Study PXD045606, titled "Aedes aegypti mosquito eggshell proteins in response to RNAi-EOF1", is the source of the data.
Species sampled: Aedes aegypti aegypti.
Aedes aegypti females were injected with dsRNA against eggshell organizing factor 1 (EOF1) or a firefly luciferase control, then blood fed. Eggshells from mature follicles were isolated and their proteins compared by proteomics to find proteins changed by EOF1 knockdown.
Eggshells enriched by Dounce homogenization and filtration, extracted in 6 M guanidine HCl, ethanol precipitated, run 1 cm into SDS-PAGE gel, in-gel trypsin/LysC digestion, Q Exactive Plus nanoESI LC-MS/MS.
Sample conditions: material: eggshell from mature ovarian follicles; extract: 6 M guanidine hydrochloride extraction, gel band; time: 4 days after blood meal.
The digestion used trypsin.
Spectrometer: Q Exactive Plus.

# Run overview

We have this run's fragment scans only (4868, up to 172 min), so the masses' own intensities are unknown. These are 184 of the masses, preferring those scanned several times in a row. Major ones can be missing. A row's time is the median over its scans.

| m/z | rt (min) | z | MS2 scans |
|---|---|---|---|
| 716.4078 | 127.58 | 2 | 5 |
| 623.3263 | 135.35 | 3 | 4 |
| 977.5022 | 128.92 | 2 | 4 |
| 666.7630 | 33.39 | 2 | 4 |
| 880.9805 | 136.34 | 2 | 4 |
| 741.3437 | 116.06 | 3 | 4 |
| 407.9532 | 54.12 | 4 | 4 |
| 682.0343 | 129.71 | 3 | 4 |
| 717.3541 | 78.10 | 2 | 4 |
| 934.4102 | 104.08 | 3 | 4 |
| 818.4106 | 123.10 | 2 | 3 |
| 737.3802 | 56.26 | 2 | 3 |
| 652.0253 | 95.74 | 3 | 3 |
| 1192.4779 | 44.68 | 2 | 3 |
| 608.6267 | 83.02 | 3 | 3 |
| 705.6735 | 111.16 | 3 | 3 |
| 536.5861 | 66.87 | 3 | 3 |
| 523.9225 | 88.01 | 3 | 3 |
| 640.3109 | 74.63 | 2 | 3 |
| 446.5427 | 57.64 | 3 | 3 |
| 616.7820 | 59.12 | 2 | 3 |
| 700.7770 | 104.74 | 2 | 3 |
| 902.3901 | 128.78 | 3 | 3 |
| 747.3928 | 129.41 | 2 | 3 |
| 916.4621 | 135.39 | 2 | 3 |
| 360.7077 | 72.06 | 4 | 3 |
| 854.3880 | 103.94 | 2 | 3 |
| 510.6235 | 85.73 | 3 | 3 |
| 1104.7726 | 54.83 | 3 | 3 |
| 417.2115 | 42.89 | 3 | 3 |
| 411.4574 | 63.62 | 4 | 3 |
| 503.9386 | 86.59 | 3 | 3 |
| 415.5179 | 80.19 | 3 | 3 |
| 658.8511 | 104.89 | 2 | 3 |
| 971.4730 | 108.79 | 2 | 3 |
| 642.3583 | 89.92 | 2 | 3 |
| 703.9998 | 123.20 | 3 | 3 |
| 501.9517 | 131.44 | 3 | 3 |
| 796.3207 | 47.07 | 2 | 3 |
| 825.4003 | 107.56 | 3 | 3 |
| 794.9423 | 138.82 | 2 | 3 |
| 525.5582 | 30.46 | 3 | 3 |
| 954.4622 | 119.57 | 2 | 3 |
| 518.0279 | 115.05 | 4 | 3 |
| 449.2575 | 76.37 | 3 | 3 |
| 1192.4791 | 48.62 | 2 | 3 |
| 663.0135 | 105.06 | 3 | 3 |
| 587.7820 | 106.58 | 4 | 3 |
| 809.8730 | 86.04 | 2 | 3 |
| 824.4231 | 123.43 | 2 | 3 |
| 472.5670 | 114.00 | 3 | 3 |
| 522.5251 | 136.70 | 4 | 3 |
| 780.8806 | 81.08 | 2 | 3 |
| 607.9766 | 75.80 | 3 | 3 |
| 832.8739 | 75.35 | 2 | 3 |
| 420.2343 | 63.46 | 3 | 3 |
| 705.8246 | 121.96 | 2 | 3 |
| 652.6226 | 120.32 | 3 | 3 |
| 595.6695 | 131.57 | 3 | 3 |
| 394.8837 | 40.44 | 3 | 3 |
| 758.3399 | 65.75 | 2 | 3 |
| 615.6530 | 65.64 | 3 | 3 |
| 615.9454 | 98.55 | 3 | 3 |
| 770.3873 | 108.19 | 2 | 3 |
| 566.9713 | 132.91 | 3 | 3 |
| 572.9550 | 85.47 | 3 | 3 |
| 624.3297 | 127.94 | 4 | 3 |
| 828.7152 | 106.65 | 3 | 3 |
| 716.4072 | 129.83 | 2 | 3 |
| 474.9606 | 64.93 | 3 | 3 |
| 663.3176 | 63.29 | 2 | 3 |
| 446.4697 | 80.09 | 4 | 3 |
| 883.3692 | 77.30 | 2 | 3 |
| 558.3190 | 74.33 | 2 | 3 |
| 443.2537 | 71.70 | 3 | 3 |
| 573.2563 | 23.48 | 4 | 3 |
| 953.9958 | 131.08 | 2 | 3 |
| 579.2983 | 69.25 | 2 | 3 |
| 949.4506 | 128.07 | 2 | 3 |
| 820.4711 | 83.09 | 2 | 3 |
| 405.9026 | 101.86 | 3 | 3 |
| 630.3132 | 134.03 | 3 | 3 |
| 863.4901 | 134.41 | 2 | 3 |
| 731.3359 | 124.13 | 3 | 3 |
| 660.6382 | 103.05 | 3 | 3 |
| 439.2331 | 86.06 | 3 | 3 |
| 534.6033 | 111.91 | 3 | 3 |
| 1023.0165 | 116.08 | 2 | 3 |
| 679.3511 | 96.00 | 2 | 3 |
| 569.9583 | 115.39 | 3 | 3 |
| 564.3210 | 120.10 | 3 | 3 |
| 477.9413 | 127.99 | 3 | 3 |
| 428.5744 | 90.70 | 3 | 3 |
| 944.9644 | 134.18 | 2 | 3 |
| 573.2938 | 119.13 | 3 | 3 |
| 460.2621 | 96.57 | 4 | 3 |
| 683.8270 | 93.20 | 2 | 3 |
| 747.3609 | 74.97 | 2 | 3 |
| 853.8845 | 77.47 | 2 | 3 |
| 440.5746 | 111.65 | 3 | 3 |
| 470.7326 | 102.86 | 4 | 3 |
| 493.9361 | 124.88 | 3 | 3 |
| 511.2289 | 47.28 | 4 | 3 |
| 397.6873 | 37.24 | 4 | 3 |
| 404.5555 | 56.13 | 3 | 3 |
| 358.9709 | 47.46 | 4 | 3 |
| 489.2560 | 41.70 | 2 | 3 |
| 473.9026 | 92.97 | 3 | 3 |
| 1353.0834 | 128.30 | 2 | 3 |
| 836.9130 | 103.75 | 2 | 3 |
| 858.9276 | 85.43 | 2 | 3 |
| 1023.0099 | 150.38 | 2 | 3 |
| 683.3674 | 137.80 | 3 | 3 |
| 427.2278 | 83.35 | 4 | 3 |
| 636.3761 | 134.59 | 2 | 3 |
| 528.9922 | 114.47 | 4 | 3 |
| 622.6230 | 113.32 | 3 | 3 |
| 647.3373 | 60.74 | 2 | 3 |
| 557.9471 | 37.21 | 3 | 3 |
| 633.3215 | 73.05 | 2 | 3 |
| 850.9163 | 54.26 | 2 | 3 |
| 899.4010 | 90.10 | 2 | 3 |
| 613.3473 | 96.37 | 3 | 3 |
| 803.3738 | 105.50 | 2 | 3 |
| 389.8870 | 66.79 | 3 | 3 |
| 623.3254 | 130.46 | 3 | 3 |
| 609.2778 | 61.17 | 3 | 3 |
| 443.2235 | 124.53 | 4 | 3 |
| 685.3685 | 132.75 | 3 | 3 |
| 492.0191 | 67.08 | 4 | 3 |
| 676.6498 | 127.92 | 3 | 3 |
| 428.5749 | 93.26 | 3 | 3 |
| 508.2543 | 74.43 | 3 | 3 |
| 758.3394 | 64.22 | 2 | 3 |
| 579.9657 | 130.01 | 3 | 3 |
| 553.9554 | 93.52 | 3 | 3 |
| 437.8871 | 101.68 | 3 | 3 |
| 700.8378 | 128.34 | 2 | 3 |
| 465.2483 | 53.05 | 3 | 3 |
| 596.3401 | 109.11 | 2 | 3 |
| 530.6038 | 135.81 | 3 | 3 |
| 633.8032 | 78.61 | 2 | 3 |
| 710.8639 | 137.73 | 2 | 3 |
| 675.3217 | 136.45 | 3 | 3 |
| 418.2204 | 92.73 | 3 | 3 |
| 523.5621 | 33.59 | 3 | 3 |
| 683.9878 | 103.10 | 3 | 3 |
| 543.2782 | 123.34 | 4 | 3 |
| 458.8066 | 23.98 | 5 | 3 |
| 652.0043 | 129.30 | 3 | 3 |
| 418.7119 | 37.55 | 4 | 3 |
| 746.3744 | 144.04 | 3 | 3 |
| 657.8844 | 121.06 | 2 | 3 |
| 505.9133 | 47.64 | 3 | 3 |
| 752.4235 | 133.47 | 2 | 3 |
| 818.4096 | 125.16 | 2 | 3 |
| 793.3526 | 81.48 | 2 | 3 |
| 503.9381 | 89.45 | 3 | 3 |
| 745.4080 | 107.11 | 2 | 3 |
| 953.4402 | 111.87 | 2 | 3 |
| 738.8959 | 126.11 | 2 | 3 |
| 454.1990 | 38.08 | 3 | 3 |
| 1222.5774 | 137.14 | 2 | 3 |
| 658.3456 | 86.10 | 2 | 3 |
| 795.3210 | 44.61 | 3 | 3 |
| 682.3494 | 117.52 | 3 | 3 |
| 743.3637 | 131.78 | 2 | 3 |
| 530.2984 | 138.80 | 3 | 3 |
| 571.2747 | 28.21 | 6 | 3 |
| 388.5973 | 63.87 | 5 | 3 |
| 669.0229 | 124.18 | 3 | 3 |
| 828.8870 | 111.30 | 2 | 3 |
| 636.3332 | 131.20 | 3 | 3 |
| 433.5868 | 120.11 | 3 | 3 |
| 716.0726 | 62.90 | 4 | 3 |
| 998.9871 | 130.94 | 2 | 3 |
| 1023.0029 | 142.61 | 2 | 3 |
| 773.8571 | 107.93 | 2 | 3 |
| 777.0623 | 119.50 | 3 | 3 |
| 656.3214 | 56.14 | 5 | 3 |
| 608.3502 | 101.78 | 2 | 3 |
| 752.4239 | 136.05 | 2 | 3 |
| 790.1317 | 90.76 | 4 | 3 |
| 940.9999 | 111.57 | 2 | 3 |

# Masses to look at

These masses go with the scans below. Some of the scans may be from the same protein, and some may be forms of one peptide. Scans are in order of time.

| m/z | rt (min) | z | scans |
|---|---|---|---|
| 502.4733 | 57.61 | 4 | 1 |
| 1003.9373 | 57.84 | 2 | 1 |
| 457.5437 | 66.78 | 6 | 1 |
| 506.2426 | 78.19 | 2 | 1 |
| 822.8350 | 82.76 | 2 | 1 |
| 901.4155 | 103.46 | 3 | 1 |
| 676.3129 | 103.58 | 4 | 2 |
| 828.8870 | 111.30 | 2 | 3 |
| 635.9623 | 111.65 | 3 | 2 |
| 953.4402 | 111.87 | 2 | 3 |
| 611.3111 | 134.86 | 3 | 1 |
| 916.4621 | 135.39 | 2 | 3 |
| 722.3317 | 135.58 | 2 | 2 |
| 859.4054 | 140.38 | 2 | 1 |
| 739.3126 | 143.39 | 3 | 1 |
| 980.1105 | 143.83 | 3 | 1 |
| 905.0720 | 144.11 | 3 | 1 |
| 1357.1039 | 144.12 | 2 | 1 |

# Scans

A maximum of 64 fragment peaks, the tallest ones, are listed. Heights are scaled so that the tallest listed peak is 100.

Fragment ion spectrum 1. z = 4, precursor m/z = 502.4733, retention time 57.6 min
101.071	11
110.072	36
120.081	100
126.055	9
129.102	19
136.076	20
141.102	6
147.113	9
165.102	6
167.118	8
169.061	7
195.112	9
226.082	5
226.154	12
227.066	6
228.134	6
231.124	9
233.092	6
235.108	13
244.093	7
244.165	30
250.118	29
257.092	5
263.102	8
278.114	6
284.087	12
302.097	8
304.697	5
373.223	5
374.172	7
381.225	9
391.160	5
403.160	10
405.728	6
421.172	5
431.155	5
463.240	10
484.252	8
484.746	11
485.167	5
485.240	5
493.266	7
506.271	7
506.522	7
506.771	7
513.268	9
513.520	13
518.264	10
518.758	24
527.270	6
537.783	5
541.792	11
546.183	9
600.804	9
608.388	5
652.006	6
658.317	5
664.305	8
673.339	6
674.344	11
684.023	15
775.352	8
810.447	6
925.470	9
Rank 1: EGDFDQDFQDSDVKHPK, probability 99%
Source protein: AAEL006126-PA (AaeL_AAEL006126, Q177I5)
Fragment assignments: imm Q at 101.07, imm H at 110.07, imm F at 120.08, y1-H2O at 129.10, y1 at 147.11, b2-H2O at 169.06, y2-H2O at 226.15, internal DF-CO at 235.11, internal DQ at 244.09, y2 at 244.17, internal DF at 263.10, b3-H2O at 284.09, b3 at 302.10, y5++ at 304.70, y3 at 381.23, internal FDQ at 391.16, y7++ at 405.73, b4-H2O at 431.16, y8++ at 463.24, y9-H2O++ at 518.26, y9-NH3++ at 518.76, y9++ at 527.27, b5-H2O at 546.18, y10++ at 600.80, y5 at 608.39, y11++ at 658.32, y7 at 810.45, y8 at 925.47

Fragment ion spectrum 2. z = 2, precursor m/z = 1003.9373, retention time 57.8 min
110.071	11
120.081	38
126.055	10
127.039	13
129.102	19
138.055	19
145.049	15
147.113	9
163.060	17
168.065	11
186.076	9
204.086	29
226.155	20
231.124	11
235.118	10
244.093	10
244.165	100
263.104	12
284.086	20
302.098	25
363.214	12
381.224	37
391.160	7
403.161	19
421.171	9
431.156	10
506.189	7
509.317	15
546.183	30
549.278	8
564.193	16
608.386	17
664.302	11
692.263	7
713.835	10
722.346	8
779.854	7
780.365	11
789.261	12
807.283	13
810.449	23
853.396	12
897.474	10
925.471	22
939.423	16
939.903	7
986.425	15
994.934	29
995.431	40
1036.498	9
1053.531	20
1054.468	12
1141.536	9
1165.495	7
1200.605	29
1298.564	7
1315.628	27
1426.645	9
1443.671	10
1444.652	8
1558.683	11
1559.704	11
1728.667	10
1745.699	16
The same neutral mass as scan 1, at another charge and at about the same time. Shared peaks include that scan's b3, y1, y2, y3, y5, y7 and y8.
Rank 1: EGDFDQDFQDSDVKHPK, probability 99%
Source protein: AAEL006126-PA (AaeL_AAEL006126, Q177I5)
Fragment assignments: imm H at 110.07, imm F at 120.08, y1-H2O at 129.10, y1 at 147.11, y2-H2O at 226.16, internal HP at 235.12, internal DQ at 244.09, y2 at 244.17, internal DF at 263.10, b3-H2O at 284.09, b3 at 302.10, y3-H2O at 363.21, y3 at 381.22, internal FDQ at 391.16, b4-H2O at 431.16, internal DFDQ at 506.19, y4 at 509.32, b5-H2O at 546.18, b5 at 564.19, y5 at 608.39, b6 at 692.26, y12-NH3++ at 713.84, y12++ at 722.35, y13++ at 779.85, b7-H2O at 789.26, b7 at 807.28, y7 at 810.45, y14++ at 853.40, y8 at 925.47, y16++ at 939.42, prec-H2O++ at 994.93, prec-NH3++ at 995.43, y9-NH3 at 1036.50, y9 at 1053.53, y10 at 1200.61, y11 at 1315.63, y12-NH3 at 1426.65, y12 at 1443.67, b15-H2O at 1745.70

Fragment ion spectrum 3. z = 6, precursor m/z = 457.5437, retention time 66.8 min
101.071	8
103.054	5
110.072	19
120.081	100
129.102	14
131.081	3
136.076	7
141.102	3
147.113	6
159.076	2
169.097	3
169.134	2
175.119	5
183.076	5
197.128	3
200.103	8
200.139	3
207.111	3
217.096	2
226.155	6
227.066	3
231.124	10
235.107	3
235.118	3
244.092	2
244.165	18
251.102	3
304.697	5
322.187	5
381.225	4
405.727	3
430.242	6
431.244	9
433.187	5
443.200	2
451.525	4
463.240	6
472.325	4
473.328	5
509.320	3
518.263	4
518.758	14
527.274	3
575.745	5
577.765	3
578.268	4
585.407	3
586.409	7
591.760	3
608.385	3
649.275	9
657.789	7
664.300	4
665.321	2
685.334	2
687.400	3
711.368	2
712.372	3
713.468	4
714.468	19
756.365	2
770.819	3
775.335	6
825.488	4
Against scan 1, this peptide measures about 733.35 Da heavier. The peaks in common include that scan's y1, y2, y3, y5, y5++, y7++, y8++ and y9++.
Rank 1: FSAHYKEGDFDQDFQDSDVKHPK, probability 99%
Source protein: AAEL006126-PA (AaeL_AAEL006126, Q177I5)
Fragment assignments: imm Q at 101.07, imm H at 110.07, imm F at 120.08, y1-H2O at 129.10, internal SA-CO at 131.08, imm Y at 136.08, y1 at 147.11, internal SA at 159.08, a2 at 207.11, b2-H2O at 217.10, y2-H2O at 226.16, b2 at 235.11, internal HP at 235.12, internal DQ at 244.09, y2 at 244.17, y5++ at 304.70, y3 at 381.23, y7++ at 405.73, b11+++ at 433.19, b4 at 443.20, y8++ at 463.24, y4 at 509.32, y9-H2O++ at 518.26, y9-NH3++ at 518.76, y9++ at 527.27, b10++ at 591.76, y5 at 608.39, b11++ at 649.28, b13++ at 770.82

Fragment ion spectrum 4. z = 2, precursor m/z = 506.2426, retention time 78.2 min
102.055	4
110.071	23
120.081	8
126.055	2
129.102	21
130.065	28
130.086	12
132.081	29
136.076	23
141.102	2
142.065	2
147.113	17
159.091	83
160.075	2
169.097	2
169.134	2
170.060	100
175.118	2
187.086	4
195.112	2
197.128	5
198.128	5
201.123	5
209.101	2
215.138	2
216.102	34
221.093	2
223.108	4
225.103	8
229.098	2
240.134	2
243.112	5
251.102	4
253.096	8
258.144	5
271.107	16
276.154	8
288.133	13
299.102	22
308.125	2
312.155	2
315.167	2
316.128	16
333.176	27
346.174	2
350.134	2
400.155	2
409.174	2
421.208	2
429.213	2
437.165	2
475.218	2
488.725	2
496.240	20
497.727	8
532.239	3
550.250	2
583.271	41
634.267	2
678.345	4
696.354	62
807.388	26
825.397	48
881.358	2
Rank 1: WELSYGEK, probability 99%
Source protein: AAEL006126-PA (AaeL_AAEL006126, Q177I5)
Fragment assignments: imm E at 102.06, y1-H2O at 129.10, y1-NH3 at 130.09, imm Y at 136.08, y1 at 147.11, imm W at 159.09, internal LS at 201.12, internal YG at 221.09, internal SY-CO at 223.11, internal SY at 251.10, y2-H2O at 258.14, y2 at 276.15, a2 at 288.13, internal SYG at 308.13, y3-H2O at 315.17, b2 at 316.13, y3 at 333.18, internal YGE at 350.13, internal LSYG at 421.21, b3 at 429.21, internal SYGE at 437.17, y4 at 496.24, prec-NH3++ at 497.73, y5 at 583.27, y6-H2O at 678.35, y6 at 696.35, y7-H2O at 807.39, y7 at 825.40

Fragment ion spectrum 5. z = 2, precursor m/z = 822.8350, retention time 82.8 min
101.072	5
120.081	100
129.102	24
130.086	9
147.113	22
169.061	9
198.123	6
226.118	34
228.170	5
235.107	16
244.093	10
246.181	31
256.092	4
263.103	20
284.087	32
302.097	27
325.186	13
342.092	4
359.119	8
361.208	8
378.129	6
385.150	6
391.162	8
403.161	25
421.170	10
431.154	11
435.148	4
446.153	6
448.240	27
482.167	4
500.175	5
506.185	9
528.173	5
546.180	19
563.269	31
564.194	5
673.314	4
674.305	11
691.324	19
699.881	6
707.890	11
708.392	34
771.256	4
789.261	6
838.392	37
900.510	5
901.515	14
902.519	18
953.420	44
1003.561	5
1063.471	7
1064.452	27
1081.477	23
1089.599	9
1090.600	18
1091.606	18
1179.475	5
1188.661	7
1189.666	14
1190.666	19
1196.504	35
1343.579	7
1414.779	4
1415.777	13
Compared with scan 2, the neutral mass is about 362.20 Da lighter. Recurring here: scan 2's b3, b5 and y1. Moved by the same mass: scan 2's y5 to 246.18 (y2 here), y7 to 448.24 (y4 here), y8 to 563.27 (y5 here), y9 to 691.32 (y6 here), y10 to 838.39 (y7 here).
Rank 1: EGDFDQDFQDSDVK, probability 99%
Source protein: AAEL006126-PA (AaeL_AAEL006126, Q177I5)
Fragment assignments: imm Q at 101.07, imm F at 120.08, y1-H2O at 129.10, y1-NH3 at 130.09, y1 at 147.11, b2-H2O at 169.06, y2-H2O at 228.17, internal DF-CO at 235.11, internal DQ at 244.09, y2 at 246.18, internal DF at 263.10, b3-H2O at 284.09, b3 at 302.10, internal DQD at 359.12, y3 at 361.21, internal DFD at 378.13, internal FDQ at 391.16, b4-H2O at 431.15, internal GDFD at 435.15, internal QDSD at 446.15, y4 at 448.24, internal DFDQ at 506.19, b5-H2O at 546.18, y5 at 563.27, b5 at 564.19, y6-H2O at 673.31, y6-NH3 at 674.31, y6 at 691.32, b7-H2O at 789.26, y7 at 838.39, y8 at 953.42, y9-H2O at 1063.47, y9-NH3 at 1064.45, y9 at 1081.48, y10-NH3 at 1179.48, y10 at 1196.50, y11 at 1343.58

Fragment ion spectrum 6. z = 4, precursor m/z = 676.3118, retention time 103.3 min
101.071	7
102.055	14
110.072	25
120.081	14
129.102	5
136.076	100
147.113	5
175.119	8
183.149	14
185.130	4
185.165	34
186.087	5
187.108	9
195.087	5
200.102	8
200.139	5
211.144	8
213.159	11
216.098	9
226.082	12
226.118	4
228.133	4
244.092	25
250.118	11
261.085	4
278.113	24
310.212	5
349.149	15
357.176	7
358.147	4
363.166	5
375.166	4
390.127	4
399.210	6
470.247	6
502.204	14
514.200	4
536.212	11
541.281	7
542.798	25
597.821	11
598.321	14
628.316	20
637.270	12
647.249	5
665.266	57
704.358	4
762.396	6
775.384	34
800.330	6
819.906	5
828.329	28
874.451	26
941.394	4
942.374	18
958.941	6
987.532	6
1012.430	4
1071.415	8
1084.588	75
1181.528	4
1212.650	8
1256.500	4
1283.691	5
Rank 1: HGYSGYYNEANYAQPIVFSAASHR, probability 99%
Source protein: AAEL006126-PA (AaeL_AAEL006126, Q177I5)
Fragment assignments: imm Q at 101.07, imm E at 102.06, imm H at 110.07, imm F at 120.08, imm Y at 136.08, y1 at 175.12, internal PI-CO at 183.15, internal IV-CO at 185.17, internal AN at 186.09, b2 at 195.09, internal AQ at 200.10, internal PI at 211.14, internal IV at 213.16, internal NE-CO at 216.10, internal NE-H2O at 226.08, internal QP at 226.12, internal NE at 244.09, internal YN-CO at 250.12, internal YN at 278.11, internal PIV at 310.21, internal ANY at 349.15, b3 at 358.15, internal YAQ at 363.17, y3 at 399.21, y4 at 470.25, b5 at 502.20, b9++ at 536.21, y5 at 541.28, y10++ at 542.80, y11-H2O++ at 597.82, y11-H2O++ 13C at 598.32, y6 at 628.32, a6 at 637.27, b6 at 665.27, y7 at 775.38, a7 at 800.33, b7 at 828.33, y8 at 874.45, b8 at 942.37, y9 at 987.53, b9 at 1071.42, y10 at 1084.59, y11 at 1212.65, b11 at 1256.50, y12 at 1283.69

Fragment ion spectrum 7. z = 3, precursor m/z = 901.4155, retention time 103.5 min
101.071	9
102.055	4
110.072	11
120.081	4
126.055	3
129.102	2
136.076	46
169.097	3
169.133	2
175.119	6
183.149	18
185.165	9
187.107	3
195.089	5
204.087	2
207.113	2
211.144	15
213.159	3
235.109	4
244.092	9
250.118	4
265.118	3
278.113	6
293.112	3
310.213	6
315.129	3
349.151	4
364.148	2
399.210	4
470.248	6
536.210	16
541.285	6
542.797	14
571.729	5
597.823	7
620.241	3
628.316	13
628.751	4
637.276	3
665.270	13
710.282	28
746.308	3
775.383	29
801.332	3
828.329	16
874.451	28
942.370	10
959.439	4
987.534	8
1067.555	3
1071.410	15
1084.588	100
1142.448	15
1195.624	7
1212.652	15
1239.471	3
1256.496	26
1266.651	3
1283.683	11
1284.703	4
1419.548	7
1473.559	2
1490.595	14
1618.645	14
The same neutral mass as scan 6, in a different charge state and at about the same time. The peaks in common include scan 6's y6, y7, y8, y9, y10, y10++, y11 and y12.
Rank 1: HGYSGYYNEANYAQPIVFSAASHR, probability 99%
Source protein: AAEL006126-PA (AaeL_AAEL006126, Q177I5)
Fragment assignments: imm Q at 101.07, imm E at 102.06, imm H at 110.07, imm F at 120.08, imm Y at 136.08, y1 at 175.12, internal PI-CO at 183.15, internal IV-CO at 185.17, b2 at 195.09, internal YA-CO at 207.11, internal PI at 211.14, internal IV at 213.16, internal YA at 235.11, internal NE at 244.09, internal YN-CO at 250.12, internal YN at 278.11, internal PIV at 310.21, internal NEA at 315.13, internal ANY at 349.15, y3 at 399.21, y4 at 470.25, b9++ at 536.21, y5 at 541.29, y10++ at 542.80, b10++ at 571.73, y11-H2O++ at 597.82, b11-NH3++ at 620.24, y6 at 628.32, b11++ at 628.75, a6 at 637.28, b6 at 665.27, b12++ at 710.28, y7 at 775.38, b7 at 828.33, y8 at 874.45, b8 at 942.37, y9 at 987.53, y10-NH3 at 1067.56, b9 at 1071.41, y10 at 1084.59, b10 at 1142.45, y11-NH3 at 1195.62, y11 at 1212.65, b11-NH3 at 1239.47, b11 at 1256.50, y12-NH3 at 1266.65, y12 at 1283.68, b12 at 1419.55, b13-NH3 at 1473.56, b13 at 1490.60, b14 at 1618.65

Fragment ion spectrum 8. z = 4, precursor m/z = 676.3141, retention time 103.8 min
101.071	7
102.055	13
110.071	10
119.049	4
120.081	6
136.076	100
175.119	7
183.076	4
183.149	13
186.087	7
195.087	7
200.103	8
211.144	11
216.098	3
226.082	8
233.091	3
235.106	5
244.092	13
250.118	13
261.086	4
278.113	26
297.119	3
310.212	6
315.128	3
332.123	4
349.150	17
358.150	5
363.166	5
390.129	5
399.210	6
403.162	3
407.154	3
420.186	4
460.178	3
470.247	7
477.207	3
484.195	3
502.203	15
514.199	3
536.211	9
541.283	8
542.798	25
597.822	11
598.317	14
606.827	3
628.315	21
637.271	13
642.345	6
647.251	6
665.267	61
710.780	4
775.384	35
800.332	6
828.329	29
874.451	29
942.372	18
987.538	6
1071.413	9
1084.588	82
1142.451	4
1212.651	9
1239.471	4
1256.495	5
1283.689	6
The same neutral mass as scan 7, at another charge and at about the same time. Shared peaks include that scan's y6, y7, y8, y9, y10, y10++, y11 and y12.
Rank 1: HGYSGYYNEANYAQPIVFSAASHR, probability 99%
Source protein: AAEL006126-PA (AaeL_AAEL006126, Q177I5)
Fragment assignments: imm Q at 101.07, imm E at 102.06, imm H at 110.07, imm F at 120.08, imm Y at 136.08, y1 at 175.12, internal PI-CO at 183.15, internal AN at 186.09, b2 at 195.09, internal AQ at 200.10, internal PI at 211.14, internal NE-CO at 216.10, internal NE-H2O at 226.08, internal YA at 235.11, internal NE at 244.09, internal YN-CO at 250.12, internal YN at 278.11, internal NEA-H2O at 297.12, internal PIV at 310.21, internal NEA at 315.13, internal ANY at 349.15, b3 at 358.15, internal YAQ at 363.17, y3 at 399.21, internal YNE at 407.15, internal ANYA at 420.19, y4 at 470.25, internal NYAQ at 477.21, b5-H2O at 484.20, b5 at 502.20, b9++ at 536.21, y5 at 541.28, y10++ at 542.80, y11-H2O++ at 597.82, y11-NH3++ at 598.32, y11++ at 606.83, y6 at 628.32, a6 at 637.27, y12++ at 642.35, b6-H2O at 647.25, b6 at 665.27, y7 at 775.38, a7 at 800.33, b7 at 828.33, y8 at 874.45, b8 at 942.37, y9 at 987.54, b9 at 1071.41, y10 at 1084.59, b10 at 1142.45, y11 at 1212.65, b11-NH3 at 1239.47, b11 at 1256.50, y12 at 1283.69

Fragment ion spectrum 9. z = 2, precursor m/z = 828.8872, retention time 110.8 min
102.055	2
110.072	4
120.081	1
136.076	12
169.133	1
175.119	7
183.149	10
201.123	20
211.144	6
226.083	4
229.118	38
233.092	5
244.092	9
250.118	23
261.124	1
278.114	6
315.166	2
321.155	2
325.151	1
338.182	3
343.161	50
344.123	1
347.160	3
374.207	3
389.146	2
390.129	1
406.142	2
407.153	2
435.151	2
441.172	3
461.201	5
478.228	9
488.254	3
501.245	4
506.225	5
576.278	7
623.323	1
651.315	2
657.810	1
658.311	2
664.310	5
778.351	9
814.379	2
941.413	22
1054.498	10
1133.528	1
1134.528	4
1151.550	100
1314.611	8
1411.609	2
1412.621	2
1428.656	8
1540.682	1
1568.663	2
Rank 1: VENYPIYNYYYR, probability 99%
Source protein: AAEL006126-PA (AaeL_AAEL006126, Q177I5)
Fragment assignments: imm E at 102.06, imm Y at 136.08, y1 at 175.12, internal PI-CO at 183.15, a2 at 201.12, internal PI at 211.14, internal EN-H2O at 226.08, b2 at 229.12, internal EN at 244.09, internal NY-CO at 250.12, internal YP at 261.12, internal NY at 278.11, a3 at 315.17, y2-NH3 at 321.16, b3-H2O at 325.15, y2 at 338.18, b3 at 343.16, internal YPI at 374.21, internal ENY-H2O at 389.15, internal ENY at 407.15, a4 at 478.23, y3 at 501.25, b4 at 506.23, y8++ at 576.28, internal PIYNY at 651.32, y9++ at 657.81, y9++ 13C at 658.31, y4 at 664.31, y5 at 778.35, internal PIYNYY at 814.38, y6 at 941.41, y7 at 1054.50, y8-NH3 at 1134.53, y8 at 1151.55, y9 at 1314.61, y10 at 1428.66, y11-NH3 at 1540.68

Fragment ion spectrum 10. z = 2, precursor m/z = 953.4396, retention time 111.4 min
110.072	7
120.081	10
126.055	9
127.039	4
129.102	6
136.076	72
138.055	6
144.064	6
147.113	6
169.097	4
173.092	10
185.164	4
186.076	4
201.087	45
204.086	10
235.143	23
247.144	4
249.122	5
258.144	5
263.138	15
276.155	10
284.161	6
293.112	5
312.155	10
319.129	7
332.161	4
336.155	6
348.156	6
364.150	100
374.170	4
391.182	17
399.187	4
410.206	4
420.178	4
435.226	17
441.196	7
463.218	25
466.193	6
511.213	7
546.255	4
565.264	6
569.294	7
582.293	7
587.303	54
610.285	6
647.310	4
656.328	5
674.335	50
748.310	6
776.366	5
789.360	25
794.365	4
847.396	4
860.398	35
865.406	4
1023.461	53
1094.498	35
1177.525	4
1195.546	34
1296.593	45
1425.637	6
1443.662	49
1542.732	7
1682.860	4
Rank 1: AEYVFTTAYADSPVDEK, probability 99%
Source protein: AAEL006126-PA (AaeL_AAEL006126, Q177I5)
Fragment assignments: imm F at 120.08, y1-H2O at 129.10, imm Y at 136.08, y1 at 147.11, a2 at 173.09, b2 at 201.09, internal YV-CO at 235.14, internal VF at 247.14, internal FT at 249.12, y2-H2O at 258.14, internal YV at 263.14, y2 at 276.16, internal SPV at 284.16, internal EY at 293.11, internal PVD at 312.16, a3 at 336.16, b3 at 364.15, y3 at 391.18, internal DSPV at 399.19, internal YVF at 410.21, a4 at 435.23, internal PVDE at 441.20, b4 at 463.22, y5-H2O at 569.29, a5 at 582.29, y5 at 587.30, b5 at 610.29, y6-H2O at 656.33, y6 at 674.34, y7 at 789.36, b7-H2O at 794.37, y8 at 860.40, b8-H2O at 865.41, y9 at 1023.46, y10 at 1094.50, y11-H2O at 1177.53, y11 at 1195.55, y12 at 1296.59, y13 at 1443.66, y14 at 1542.73

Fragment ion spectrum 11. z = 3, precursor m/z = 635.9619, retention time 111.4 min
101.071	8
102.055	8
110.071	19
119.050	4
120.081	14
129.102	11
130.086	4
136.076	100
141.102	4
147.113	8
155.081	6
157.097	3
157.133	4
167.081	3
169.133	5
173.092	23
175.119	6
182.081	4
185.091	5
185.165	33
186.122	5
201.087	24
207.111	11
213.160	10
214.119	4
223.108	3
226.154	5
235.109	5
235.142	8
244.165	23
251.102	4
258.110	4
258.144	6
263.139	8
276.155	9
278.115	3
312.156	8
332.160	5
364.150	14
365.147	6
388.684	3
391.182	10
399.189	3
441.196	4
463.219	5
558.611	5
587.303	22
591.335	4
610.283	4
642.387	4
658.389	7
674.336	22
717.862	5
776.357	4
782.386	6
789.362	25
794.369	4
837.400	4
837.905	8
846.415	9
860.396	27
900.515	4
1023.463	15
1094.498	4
The same neutral mass as scan 10, in a different charge state and at about the same time. Recurring here: that scan's y2, y3, y5, y6, y7, y8, y9 and y10.
Rank 1: AEYVFTTAYADSPVDEK, probability 99%
Source protein: AAEL006126-PA (AaeL_AAEL006126, Q177I5)
Fragment assignments: imm E at 102.06, imm F at 120.08, y1-H2O at 129.10, y1-NH3 at 130.09, imm Y at 136.08, y1 at 147.11, internal SP-CO at 157.10, internal SP-H2O at 167.08, a2 at 173.09, internal SP at 185.09, b2 at 201.09, internal AY-CO at 207.11, internal AY at 235.11, internal YV-CO at 235.14, y2-H2O at 258.14, internal YV at 263.14, y2 at 276.16, internal PVD at 312.16, b3 at 364.15, y3 at 391.18, internal DSPV at 399.19, internal PVDE at 441.20, b4 at 463.22, y5 at 587.30, b5 at 610.28, y6 at 674.34, y7 at 789.36, b7-H2O at 794.37, y8 at 860.40, y9 at 1023.46, y10 at 1094.50

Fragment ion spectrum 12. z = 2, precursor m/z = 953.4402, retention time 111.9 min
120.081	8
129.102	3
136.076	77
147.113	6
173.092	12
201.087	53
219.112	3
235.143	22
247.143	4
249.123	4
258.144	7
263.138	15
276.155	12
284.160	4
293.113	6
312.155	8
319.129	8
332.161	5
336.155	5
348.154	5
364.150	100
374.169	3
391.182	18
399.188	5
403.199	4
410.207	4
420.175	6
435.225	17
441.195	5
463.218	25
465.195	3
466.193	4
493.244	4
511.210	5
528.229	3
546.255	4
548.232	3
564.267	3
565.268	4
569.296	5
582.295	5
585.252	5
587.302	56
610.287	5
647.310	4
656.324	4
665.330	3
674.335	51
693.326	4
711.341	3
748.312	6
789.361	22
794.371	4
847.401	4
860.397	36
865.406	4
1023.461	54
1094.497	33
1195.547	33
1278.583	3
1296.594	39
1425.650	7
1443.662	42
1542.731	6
Same precursor as scan 10. Shared peaks include scan 10's y7, y8, y9, y10, y11, y12, y13 and y14.
Rank 1: AEYVFTTAYADSPVDEK, probability 99%
Source protein: AAEL006126-PA (AaeL_AAEL006126, Q177I5)
Fragment assignments: imm F at 120.08, y1-H2O at 129.10, imm Y at 136.08, y1 at 147.11, a2 at 173.09, b2 at 201.09, internal YV-CO at 235.14, internal VF at 247.14, internal FT at 249.12, y2-H2O at 258.14, internal YV at 263.14, y2 at 276.16, internal SPV at 284.16, internal EY at 293.11, internal PVD at 312.16, a3 at 336.16, b3 at 364.15, y3 at 391.18, internal DSPV at 399.19, internal YVF at 410.21, a4 at 435.23, internal PVDE at 441.20, b4 at 463.22, y5-H2O at 569.30, a5 at 582.30, y5 at 587.30, b5 at 610.29, y6-H2O at 656.32, y6 at 674.34, b6-H2O at 693.33, y7 at 789.36, b7-H2O at 794.37, y8 at 860.40, b8-H2O at 865.41, y9 at 1023.46, y10 at 1094.50, y11 at 1195.55, y12-H2O at 1278.58, y12 at 1296.59, y13-H2O at 1425.65, y13 at 1443.66, y14 at 1542.73

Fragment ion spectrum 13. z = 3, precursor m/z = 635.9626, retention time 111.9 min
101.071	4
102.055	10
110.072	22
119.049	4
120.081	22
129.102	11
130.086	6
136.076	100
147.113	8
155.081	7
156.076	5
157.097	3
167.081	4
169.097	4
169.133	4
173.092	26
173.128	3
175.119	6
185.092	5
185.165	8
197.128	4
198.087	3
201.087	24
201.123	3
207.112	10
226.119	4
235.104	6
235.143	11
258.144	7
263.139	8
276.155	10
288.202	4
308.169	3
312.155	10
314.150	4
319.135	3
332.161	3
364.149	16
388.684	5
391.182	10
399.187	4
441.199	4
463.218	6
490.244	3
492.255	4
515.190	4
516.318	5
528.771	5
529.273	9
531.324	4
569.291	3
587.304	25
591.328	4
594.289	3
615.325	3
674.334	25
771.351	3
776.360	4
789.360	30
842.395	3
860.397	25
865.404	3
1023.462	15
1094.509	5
The same neutral mass as scan 12, at another charge and at about the same time. Shared peaks include that scan's y1, y2, y3, y5, y6, y7, y8 and y9.
Rank 1: AEYVFTTAYADSPVDEK, probability 99%
Source protein: AAEL006126-PA (AaeL_AAEL006126, Q177I5)
Fragment assignments: imm E at 102.06, imm F at 120.08, y1-H2O at 129.10, y1-NH3 at 130.09, imm Y at 136.08, y1 at 147.11, internal SP-CO at 157.10, internal SP-H2O at 167.08, internal PV-CO at 169.13, a2 at 173.09, internal SP at 185.09, internal PV at 197.13, b2 at 201.09, internal YV-CO at 235.14, y2-H2O at 258.14, internal YV at 263.14, y2 at 276.16, internal PVD at 312.16, b3 at 364.15, y3 at 391.18, internal DSPV at 399.19, internal PVDE at 441.20, b4 at 463.22, y5-H2O at 569.29, y5 at 587.30, y6 at 674.33, y7-H2O at 771.35, y7 at 789.36, y8-H2O at 842.40, y8 at 860.40, b8-H2O at 865.40, y9 at 1023.46

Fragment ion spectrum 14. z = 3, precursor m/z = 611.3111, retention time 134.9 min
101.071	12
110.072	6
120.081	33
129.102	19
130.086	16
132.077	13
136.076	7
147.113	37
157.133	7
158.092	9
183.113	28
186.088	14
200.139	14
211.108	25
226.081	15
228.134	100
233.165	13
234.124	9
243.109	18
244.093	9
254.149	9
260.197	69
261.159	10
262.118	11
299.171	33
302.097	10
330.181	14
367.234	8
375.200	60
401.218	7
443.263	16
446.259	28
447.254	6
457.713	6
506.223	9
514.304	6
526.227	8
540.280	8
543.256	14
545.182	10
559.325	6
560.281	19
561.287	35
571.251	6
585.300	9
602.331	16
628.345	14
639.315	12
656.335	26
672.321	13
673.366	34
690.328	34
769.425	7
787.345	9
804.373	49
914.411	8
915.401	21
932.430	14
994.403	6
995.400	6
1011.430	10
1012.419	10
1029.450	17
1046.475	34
Rank 1: LNFLNALNQNEDADLK, probability 99%
Source protein: AAEL006126-PA (AaeL_AAEL006126, Q177I5)
Fragment assignments: imm Q at 101.07, imm F at 120.08, y1-H2O at 129.10, y1-NH3 at 130.09, y1 at 147.11, internal NA-CO at 158.09, internal NA at 186.09, a2 at 200.14, b2-NH3 at 211.11, internal NE-H2O at 226.08, b2 at 228.13, internal FL-CO at 233.17, internal NF-CO at 234.12, internal NQ at 243.11, internal NE at 244.09, y2 at 260.20, internal FL at 261.16, internal NF at 262.12, internal LNA at 299.17, internal DAD at 302.10, b3 at 375.20, y4 at 446.26, y8-H2O++ at 457.71, y5 at 561.29, b5-NH3 at 585.30, b5 at 602.33, b6-NH3 at 656.34, y6-H2O at 672.32, b6 at 673.37, y6 at 690.33, b7-NH3 at 769.43, y7-NH3 at 787.35, y7 at 804.37, y8-NH3 at 915.40, y8 at 932.43, y9-NH3 at 1029.45, y9 at 1046.48

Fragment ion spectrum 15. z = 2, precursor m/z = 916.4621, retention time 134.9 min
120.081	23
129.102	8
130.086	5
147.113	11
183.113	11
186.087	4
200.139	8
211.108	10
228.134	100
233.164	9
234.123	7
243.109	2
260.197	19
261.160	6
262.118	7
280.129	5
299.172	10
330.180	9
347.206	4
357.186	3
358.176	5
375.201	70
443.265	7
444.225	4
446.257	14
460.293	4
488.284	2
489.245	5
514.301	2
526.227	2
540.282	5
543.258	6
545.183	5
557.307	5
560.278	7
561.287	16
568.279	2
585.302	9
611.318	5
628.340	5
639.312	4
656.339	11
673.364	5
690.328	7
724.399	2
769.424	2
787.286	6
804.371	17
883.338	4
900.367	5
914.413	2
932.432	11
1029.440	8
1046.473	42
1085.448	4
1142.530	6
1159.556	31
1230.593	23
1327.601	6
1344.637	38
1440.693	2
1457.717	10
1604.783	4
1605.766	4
Same neutral mass as scan 14, at another charge and at about the same time. Shared peaks include that scan's y1, y2, y4, y5, y6, y7, y8 and y9.
Rank 1: LNFLNALNQNEDADLK, probability 99%
Source protein: AAEL006126-PA (AaeL_AAEL006126, Q177I5)
Fragment assignments: imm F at 120.08, y1-H2O at 129.10, y1-NH3 at 130.09, y1 at 147.11, internal NA at 186.09, a2 at 200.14, b2-NH3 at 211.11, b2 at 228.13, internal FL-CO at 233.16, internal NF-CO at 234.12, internal NQ at 243.11, y2 at 260.20, internal FL at 261.16, internal NF at 262.12, internal LNA at 299.17, a3 at 347.21, b3-NH3 at 358.18, b3 at 375.20, y4 at 446.26, a4 at 460.29, b4 at 488.28, internal NFLN at 489.25, y5 at 561.29, b5-NH3 at 585.30, b6-NH3 at 656.34, b6 at 673.36, y6 at 690.33, b7-NH3 at 769.42, y7 at 804.37, y8-H2O at 914.41, y8 at 932.43, y9-NH3 at 1029.44, y9 at 1046.47, y10-NH3 at 1142.53, y10 at 1159.56, y11 at 1230.59, y12-NH3 at 1327.60, y12 at 1344.64, y14 at 1604.78

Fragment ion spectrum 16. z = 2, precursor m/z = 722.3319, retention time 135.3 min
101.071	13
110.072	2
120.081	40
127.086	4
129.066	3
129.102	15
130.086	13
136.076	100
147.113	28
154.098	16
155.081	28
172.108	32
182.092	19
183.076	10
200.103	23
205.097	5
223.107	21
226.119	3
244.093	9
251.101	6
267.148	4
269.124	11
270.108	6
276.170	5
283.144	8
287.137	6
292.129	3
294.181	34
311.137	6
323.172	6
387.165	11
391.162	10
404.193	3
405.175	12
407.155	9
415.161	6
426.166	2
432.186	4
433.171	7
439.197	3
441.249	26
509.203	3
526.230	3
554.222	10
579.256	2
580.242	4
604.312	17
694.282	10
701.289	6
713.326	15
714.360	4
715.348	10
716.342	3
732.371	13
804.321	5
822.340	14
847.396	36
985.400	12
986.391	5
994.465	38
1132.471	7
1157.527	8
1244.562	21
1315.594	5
Rank 1: QASYFDQYFFK, probability 99%
Source protein: AAEL006126-PA (AaeL_AAEL006126, Q177I5)
Fragment assignments: a1 at 101.07, imm F at 120.08, y1-H2O at 129.10, y1-NH3 at 130.09, imm Y at 136.08, y1 at 147.11, a2 at 172.11, b2-H2O at 182.09, b2-NH3 at 183.08, b2 at 200.10, internal SY-CO at 223.11, internal DQ at 244.09, internal SY at 251.10, b3-H2O at 269.12, b3-NH3 at 270.11, y2-H2O at 276.17, internal YF-CO at 283.14, b3 at 287.14, internal QY at 292.13, y2 at 294.18, internal YF at 311.14, internal FDQ at 391.16, internal DQY at 407.16, internal YFD at 426.17, b4-H2O at 432.19, b4-NH3 at 433.17, internal QYF at 439.20, y3 at 441.25, internal YFDQ at 554.22, b5-H2O at 579.26, b5-NH3 at 580.24, y4 at 604.31, b6-H2O at 694.28, prec-H2O++ at 713.33, y5-NH3 at 715.35, y5 at 732.37, b7-H2O at 822.34, y6 at 847.40, b8-H2O at 985.40, b8-NH3 at 986.39, y7 at 994.47, b9-H2O at 1132.47, y8 at 1157.53, y9 at 1244.56, y10 at 1315.59

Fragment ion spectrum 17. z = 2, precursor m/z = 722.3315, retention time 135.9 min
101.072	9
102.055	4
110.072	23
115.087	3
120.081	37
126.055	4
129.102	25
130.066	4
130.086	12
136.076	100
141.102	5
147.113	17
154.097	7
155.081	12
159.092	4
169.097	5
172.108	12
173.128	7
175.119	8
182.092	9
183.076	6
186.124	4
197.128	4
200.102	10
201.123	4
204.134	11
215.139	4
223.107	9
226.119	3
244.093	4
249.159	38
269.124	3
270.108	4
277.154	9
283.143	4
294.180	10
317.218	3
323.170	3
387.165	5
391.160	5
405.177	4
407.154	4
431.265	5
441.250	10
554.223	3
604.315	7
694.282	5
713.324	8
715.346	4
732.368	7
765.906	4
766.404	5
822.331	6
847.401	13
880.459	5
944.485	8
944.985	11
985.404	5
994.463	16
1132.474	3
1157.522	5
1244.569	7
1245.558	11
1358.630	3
Same precursor as scan 16. Shared peaks include scan 16's y2, y3, y4, y5, y6, y7, y8 and y9.
Rank 1: QASYFDQYFFK, probability 99%
Source protein: AAEL006126-PA (AaeL_AAEL006126, Q177I5)
Fragment assignments: a1 at 101.07, imm F at 120.08, y1-H2O at 129.10, y1-NH3 at 130.09, imm Y at 136.08, y1 at 147.11, a2 at 172.11, b2-H2O at 182.09, b2-NH3 at 183.08, b2 at 200.10, internal DQ at 244.09, b3-H2O at 269.12, b3-NH3 at 270.11, y2-NH3 at 277.15, y2 at 294.18, internal FDQ at 391.16, internal DQY at 407.15, y3 at 441.25, internal YFDQ at 554.22, y4 at 604.32, b6-H2O at 694.28, prec-H2O++ at 713.32, y5-NH3 at 715.35, y5 at 732.37, b7-H2O at 822.33, y6 at 847.40, b8-H2O at 985.40, y7 at 994.46, b9-H2O at 1132.47, y8 at 1157.52, y9 at 1244.57

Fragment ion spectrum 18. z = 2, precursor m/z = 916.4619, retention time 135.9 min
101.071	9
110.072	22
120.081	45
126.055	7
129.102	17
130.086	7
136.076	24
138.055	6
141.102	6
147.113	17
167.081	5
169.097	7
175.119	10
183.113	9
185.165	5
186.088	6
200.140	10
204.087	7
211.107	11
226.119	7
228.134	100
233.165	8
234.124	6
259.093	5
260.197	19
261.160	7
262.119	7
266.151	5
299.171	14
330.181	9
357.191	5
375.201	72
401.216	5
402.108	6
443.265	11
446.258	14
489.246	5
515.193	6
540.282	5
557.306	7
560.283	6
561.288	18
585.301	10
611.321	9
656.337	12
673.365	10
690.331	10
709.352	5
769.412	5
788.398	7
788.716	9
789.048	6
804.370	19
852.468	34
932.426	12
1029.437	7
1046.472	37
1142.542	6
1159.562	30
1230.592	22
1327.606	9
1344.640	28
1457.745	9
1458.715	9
The same precursor as scan 15. Shared peaks include that scan's y5, y6, y7, y8, y9, y10, y11 and y12.
Rank 1: LNFLNALNQNEDADLK, probability 99%
Source protein: AAEL006126-PA (AaeL_AAEL006126, Q177I5)
Fragment assignments: imm Q at 101.07, imm F at 120.08, y1-H2O at 129.10, y1-NH3 at 130.09, y1 at 147.11, internal NA at 186.09, a2 at 200.14, b2-NH3 at 211.11, b2 at 228.13, internal FL-CO at 233.17, internal NF-CO at 234.12, y2 at 260.20, internal FL at 261.16, internal NF at 262.12, internal LNA at 299.17, b3-H2O at 357.19, b3 at 375.20, y4 at 446.26, internal NFLN at 489.25, y5 at 561.29, b5-NH3 at 585.30, b6-NH3 at 656.34, b6 at 673.37, y6 at 690.33, y7 at 804.37, y8 at 932.43, y9-NH3 at 1029.44, y9 at 1046.47, y10-NH3 at 1142.54, y10 at 1159.56, y11 at 1230.59, y12-NH3 at 1327.61, y12 at 1344.64

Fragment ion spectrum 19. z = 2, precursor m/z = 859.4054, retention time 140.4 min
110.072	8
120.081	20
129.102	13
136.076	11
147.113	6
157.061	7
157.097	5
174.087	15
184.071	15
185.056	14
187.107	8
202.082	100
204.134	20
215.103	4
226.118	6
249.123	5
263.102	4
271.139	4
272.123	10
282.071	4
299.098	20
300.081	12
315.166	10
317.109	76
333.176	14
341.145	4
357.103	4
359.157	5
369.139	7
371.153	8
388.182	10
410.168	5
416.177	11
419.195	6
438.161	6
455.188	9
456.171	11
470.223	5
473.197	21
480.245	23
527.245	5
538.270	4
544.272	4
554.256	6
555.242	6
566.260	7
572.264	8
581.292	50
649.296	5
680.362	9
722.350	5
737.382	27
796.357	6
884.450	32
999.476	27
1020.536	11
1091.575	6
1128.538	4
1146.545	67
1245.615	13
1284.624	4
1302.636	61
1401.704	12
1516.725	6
Rank 1: NSDVGVFDFGVTFEGK, probability 99%
Source protein: AAEL006126-PA (AaeL_AAEL006126, Q177I5)
Fragment assignments: imm F at 120.08, y1-H2O at 129.10, y1 at 147.11, internal VG at 157.10, a2 at 174.09, b2-H2O at 184.07, b2-NH3 at 185.06, y2-NH3 at 187.11, b2 at 202.08, y2 at 204.13, internal DV at 215.10, internal TF at 249.12, internal FD at 263.10, internal DVG at 272.12, b3-H2O at 299.10, b3-NH3 at 300.08, y3-H2O at 315.17, b3 at 317.11, y3 at 333.18, internal SDVG at 359.16, a4 at 388.18, internal FDF at 410.17, b4 at 416.18, internal GVFD at 419.20, b5-H2O at 455.19, b5-NH3 at 456.17, b5 at 473.20, y4 at 480.25, a6 at 544.27, b6-H2O at 554.26, b6-NH3 at 555.24, b6 at 572.26, y5 at 581.29, y6 at 680.36, y7 at 737.38, y8 at 884.45, y9 at 999.48, y10-H2O at 1128.54, y10 at 1146.55, y11 at 1245.62, y12-H2O at 1284.62, y12 at 1302.64, y13 at 1401.70, y14 at 1516.73

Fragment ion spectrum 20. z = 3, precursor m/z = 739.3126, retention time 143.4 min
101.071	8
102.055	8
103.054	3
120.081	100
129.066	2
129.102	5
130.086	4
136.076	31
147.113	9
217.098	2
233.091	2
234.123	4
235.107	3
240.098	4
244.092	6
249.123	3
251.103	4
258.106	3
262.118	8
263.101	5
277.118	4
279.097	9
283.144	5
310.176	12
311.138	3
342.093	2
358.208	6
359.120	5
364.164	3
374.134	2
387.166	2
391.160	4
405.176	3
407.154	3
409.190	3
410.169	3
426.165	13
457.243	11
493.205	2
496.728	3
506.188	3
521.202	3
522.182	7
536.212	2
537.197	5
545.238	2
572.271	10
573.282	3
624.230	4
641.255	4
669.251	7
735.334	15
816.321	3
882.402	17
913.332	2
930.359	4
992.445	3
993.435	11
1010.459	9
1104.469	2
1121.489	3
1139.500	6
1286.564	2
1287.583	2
Rank 1: YDQDFFNFEQFYDFYK, probability 99%
Source protein: AAEL006126-PA (AaeL_AAEL006126, Q177I5)
Fragment assignments: imm Q at 101.07, imm E at 102.06, imm F at 120.08, y1-H2O at 129.10, y1-NH3 at 130.09, imm Y at 136.08, y1 at 147.11, internal FN-CO at 234.12, internal DF-CO at 235.11, internal EQ-H2O at 240.10, internal DQ at 244.09, internal FE-CO at 249.12, a2 at 251.10, internal EQ at 258.11, internal FN at 262.12, internal DF at 263.10, internal FE at 277.12, b2 at 279.10, internal FY-CO at 283.14, y2 at 310.18, internal FY at 311.14, internal DQD at 359.12, internal FEQ-H2O at 387.17, internal QDF at 391.16, internal FEQ at 405.18, b3 at 407.15, internal DFF at 410.17, internal FYD at 426.17, y3 at 457.24, y7-H2O++ at 496.73, internal DQDF at 506.19, b4 at 522.18, y4 at 572.27, a5 at 641.26, b5 at 669.25, y5 at 735.33, b6 at 816.32, y6 at 882.40, b7-NH3 at 913.33, b7 at 930.36, y7-H2O at 992.45, y7-NH3 at 993.44, y7 at 1010.46, y8-H2O at 1121.49, y8 at 1139.50, y9 at 1286.56

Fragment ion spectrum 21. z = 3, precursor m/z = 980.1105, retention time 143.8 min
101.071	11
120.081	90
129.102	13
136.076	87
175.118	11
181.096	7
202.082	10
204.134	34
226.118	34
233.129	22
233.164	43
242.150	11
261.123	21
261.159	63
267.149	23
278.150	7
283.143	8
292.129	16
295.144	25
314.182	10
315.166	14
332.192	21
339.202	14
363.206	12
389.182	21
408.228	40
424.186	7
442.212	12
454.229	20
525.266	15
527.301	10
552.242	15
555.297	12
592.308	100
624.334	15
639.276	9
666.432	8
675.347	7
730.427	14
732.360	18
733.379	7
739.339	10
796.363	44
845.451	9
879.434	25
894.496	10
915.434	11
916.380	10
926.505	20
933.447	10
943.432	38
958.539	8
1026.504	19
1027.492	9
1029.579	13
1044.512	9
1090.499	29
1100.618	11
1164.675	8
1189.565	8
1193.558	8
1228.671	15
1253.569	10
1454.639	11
Rank 1: FLFFFSGSPYYQSNYFFGM[+15.9949]PYQGK, probability 99%
Source protein: AAEL006126-PA (AaeL_AAEL006126, Q177I5)
Fragment assignments: imm Q at 101.07, imm F at 120.08, y1-H2O at 129.10, imm Y at 136.08, internal SN at 202.08, y2 at 204.13, internal PY-CO at 233.13, a2 at 233.16, internal PY at 261.12, b2 at 261.16, internal FF-CO at 267.15, internal YQ at 292.13, internal FF at 295.14, y3-H2O at 314.18, y3-NH3 at 315.17, y3 at 332.19, internal PYQ at 389.18, b3 at 408.23, internal PYY at 424.19, internal FFF at 442.21, a4 at 527.30, internal PYYQ at 552.24, b4 at 555.30, y5 at 592.31, internal PYYQS at 639.28, y6-CH4SO at 675.35, y6 at 739.34, y7 at 796.36, y8-CH4SO at 879.43, b8-H2O at 915.43, b8 at 933.45, y8 at 943.43, y9-CH4SO at 1026.50, y9 at 1090.50, y10-CH4SO at 1189.57, b10 at 1193.56, y10 at 1253.57, y12 at 1454.64

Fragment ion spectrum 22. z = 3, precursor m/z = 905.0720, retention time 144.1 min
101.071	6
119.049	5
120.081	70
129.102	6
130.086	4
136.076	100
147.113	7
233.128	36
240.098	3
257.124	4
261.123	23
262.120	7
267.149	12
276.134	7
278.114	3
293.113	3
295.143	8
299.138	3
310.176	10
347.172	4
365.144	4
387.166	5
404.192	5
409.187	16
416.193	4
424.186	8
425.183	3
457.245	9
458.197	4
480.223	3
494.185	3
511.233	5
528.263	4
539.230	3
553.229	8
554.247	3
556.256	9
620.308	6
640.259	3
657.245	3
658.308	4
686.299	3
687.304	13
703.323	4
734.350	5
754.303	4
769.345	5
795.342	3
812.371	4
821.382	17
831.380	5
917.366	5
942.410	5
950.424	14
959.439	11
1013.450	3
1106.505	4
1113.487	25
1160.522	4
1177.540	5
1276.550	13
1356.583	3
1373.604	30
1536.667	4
Rank 1: FFNFFQQFAYPYYESNYFYK, probability 99%
Source protein: AAEL006126-PA (AaeL_AAEL006126, Q177I5)
Fragment assignments: imm Q at 101.07, imm F at 120.08, y1-H2O at 129.10, y1-NH3 at 130.09, imm Y at 136.08, y1 at 147.11, internal YP-CO at 233.13, internal QQ at 257.12, internal YP at 261.12, internal FN at 262.12, a2 at 267.15, internal FQ at 276.13, internal NY at 278.11, internal YE at 293.11, b2 at 295.14, y2 at 310.18, internal QFA at 347.17, internal SNY at 365.14, internal FQQ at 404.19, b3 at 409.19, internal YPY at 424.19, internal NYF at 425.18, y3 at 457.25, internal YESN at 494.19, a4 at 528.26, b4-NH3 at 539.23, internal PYYE at 553.23, b4 at 556.26, y4 at 620.31, internal PYYES at 640.26, b5-NH3 at 686.30, y10++ at 687.30, b5 at 703.32, y5 at 734.35, internal PYYESN at 754.30, y6 at 821.38, b6 at 831.38, b7-NH3 at 942.41, y7 at 950.42, b7 at 959.44, b8 at 1106.51, y8 at 1113.49, b9-NH3 at 1160.52, b9 at 1177.54, y9 at 1276.55, y10-NH3 at 1356.58, y10 at 1373.60, y11 at 1536.67

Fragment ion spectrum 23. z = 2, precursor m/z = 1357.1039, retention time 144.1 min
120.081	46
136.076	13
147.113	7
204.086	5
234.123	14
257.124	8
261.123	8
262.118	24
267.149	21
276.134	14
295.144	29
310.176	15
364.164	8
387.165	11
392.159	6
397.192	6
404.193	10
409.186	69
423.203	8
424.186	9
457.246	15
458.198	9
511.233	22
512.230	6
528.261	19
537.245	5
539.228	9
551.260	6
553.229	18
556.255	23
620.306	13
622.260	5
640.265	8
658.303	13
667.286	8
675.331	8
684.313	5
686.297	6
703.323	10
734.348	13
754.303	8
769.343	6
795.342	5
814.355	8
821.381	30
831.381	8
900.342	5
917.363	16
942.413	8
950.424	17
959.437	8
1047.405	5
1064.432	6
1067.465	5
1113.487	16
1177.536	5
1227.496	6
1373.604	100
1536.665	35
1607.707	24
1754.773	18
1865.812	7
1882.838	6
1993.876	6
The same neutral mass as scan 22, in a different charge state and at about the same time. The peaks in common include that scan's y3, y4, y5, y6, y7, y8, y10 and y11.
Rank 1: FFNFFQQFAYPYYESNYFYK, probability 99%
Source protein: AAEL006126-PA (AaeL_AAEL006126, Q177I5)
Fragment assignments: imm F at 120.08, imm Y at 136.08, y1 at 147.11, internal FN-CO at 234.12, internal QQ at 257.12, internal YP at 261.12, internal FN at 262.12, a2 at 267.15, internal FQ at 276.13, b2 at 295.14, y2 at 310.18, b3-NH3 at 392.16, internal FQQ at 404.19, b3 at 409.19, internal FFQ at 423.20, internal YPY at 424.19, y3 at 457.25, a4 at 528.26, internal NFFQ at 537.25, b4-NH3 at 539.23, internal FFQQ at 551.26, internal PYYE at 553.23, b4 at 556.26, y4 at 620.31, internal PYYES at 640.27, a5 at 675.33, b5-NH3 at 686.30, b5 at 703.32, y5 at 734.35, internal PYYESN at 754.30, y12-H2O++ at 795.34, b6-NH3 at 814.36, y6 at 821.38, b6 at 831.38, b7-NH3 at 942.41, y7 at 950.42, b7 at 959.44, y8 at 1113.49, b9 at 1177.54, y10 at 1373.60, y11 at 1536.67, y12 at 1607.71, y13 at 1754.77, y14-NH3 at 1865.81, y14 at 1882.84, y15-NH3 at 1993.88

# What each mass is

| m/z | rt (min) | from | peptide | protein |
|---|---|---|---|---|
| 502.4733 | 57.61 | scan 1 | EGDFDQDFQDSDVKHPK | AAEL006126-PA (Q177I5) |
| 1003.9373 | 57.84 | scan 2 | EGDFDQDFQDSDVKHPK | AAEL006126-PA (Q177I5) |
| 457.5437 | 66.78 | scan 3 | FSAHYKEGDFDQDFQDSDVKHPK | AAEL006126-PA (Q177I5) |
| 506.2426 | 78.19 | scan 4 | WELSYGEK | AAEL006126-PA (Q177I5) |
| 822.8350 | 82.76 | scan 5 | EGDFDQDFQDSDVK | AAEL006126-PA (Q177I5) |
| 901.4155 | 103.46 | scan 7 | HGYSGYYNEANYAQPIVFSAASHR | AAEL006126-PA (Q177I5) |
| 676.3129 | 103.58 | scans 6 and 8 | HGYSGYYNEANYAQPIVFSAASHR | AAEL006126-PA (Q177I5) |
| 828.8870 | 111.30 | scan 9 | VENYPIYNYYYR | AAEL006126-PA (Q177I5) |
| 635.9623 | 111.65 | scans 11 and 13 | AEYVFTTAYADSPVDEK | AAEL006126-PA (Q177I5) |
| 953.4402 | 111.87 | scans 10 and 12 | AEYVFTTAYADSPVDEK | AAEL006126-PA (Q177I5) |
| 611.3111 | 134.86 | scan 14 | LNFLNALNQNEDADLK | AAEL006126-PA (Q177I5) |
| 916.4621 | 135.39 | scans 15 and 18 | LNFLNALNQNEDADLK | AAEL006126-PA (Q177I5) |
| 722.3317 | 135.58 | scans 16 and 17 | QASYFDQYFFK | AAEL006126-PA (Q177I5) |
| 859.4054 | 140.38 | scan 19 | NSDVGVFDFGVTFEGK | AAEL006126-PA (Q177I5) |
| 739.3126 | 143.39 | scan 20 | YDQDFFNFEQFYDFYK | AAEL006126-PA (Q177I5) |
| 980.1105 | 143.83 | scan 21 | FLFFFSGSPYYQSNYFFGM[+15.9949]PYQGK | AAEL006126-PA (Q177I5) |
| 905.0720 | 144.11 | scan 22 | FFNFFQQFAYPYYESNYFYK | AAEL006126-PA (Q177I5) |
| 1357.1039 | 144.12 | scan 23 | FFNFFQQFAYPYYESNYFYK | AAEL006126-PA (Q177I5) |

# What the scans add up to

- Scans 1, 2, 3, 4, 5, 6, 7, 8, 9, 10, 11, 12, 13, 14, 15, 16, 17, 18, 19, 20, 21, 22 and 23: 13 peptides of AAEL006126-PA (AaeL_AAEL006126, Q177I5). These scans cover residues 1291-1306, 1344-1366, 1369-1392, 1407-1422, 1426-1442, 1445-1468, 1486-1509, 1561-1571, 1588-1607 and 1639-1650 of its 2087 residues.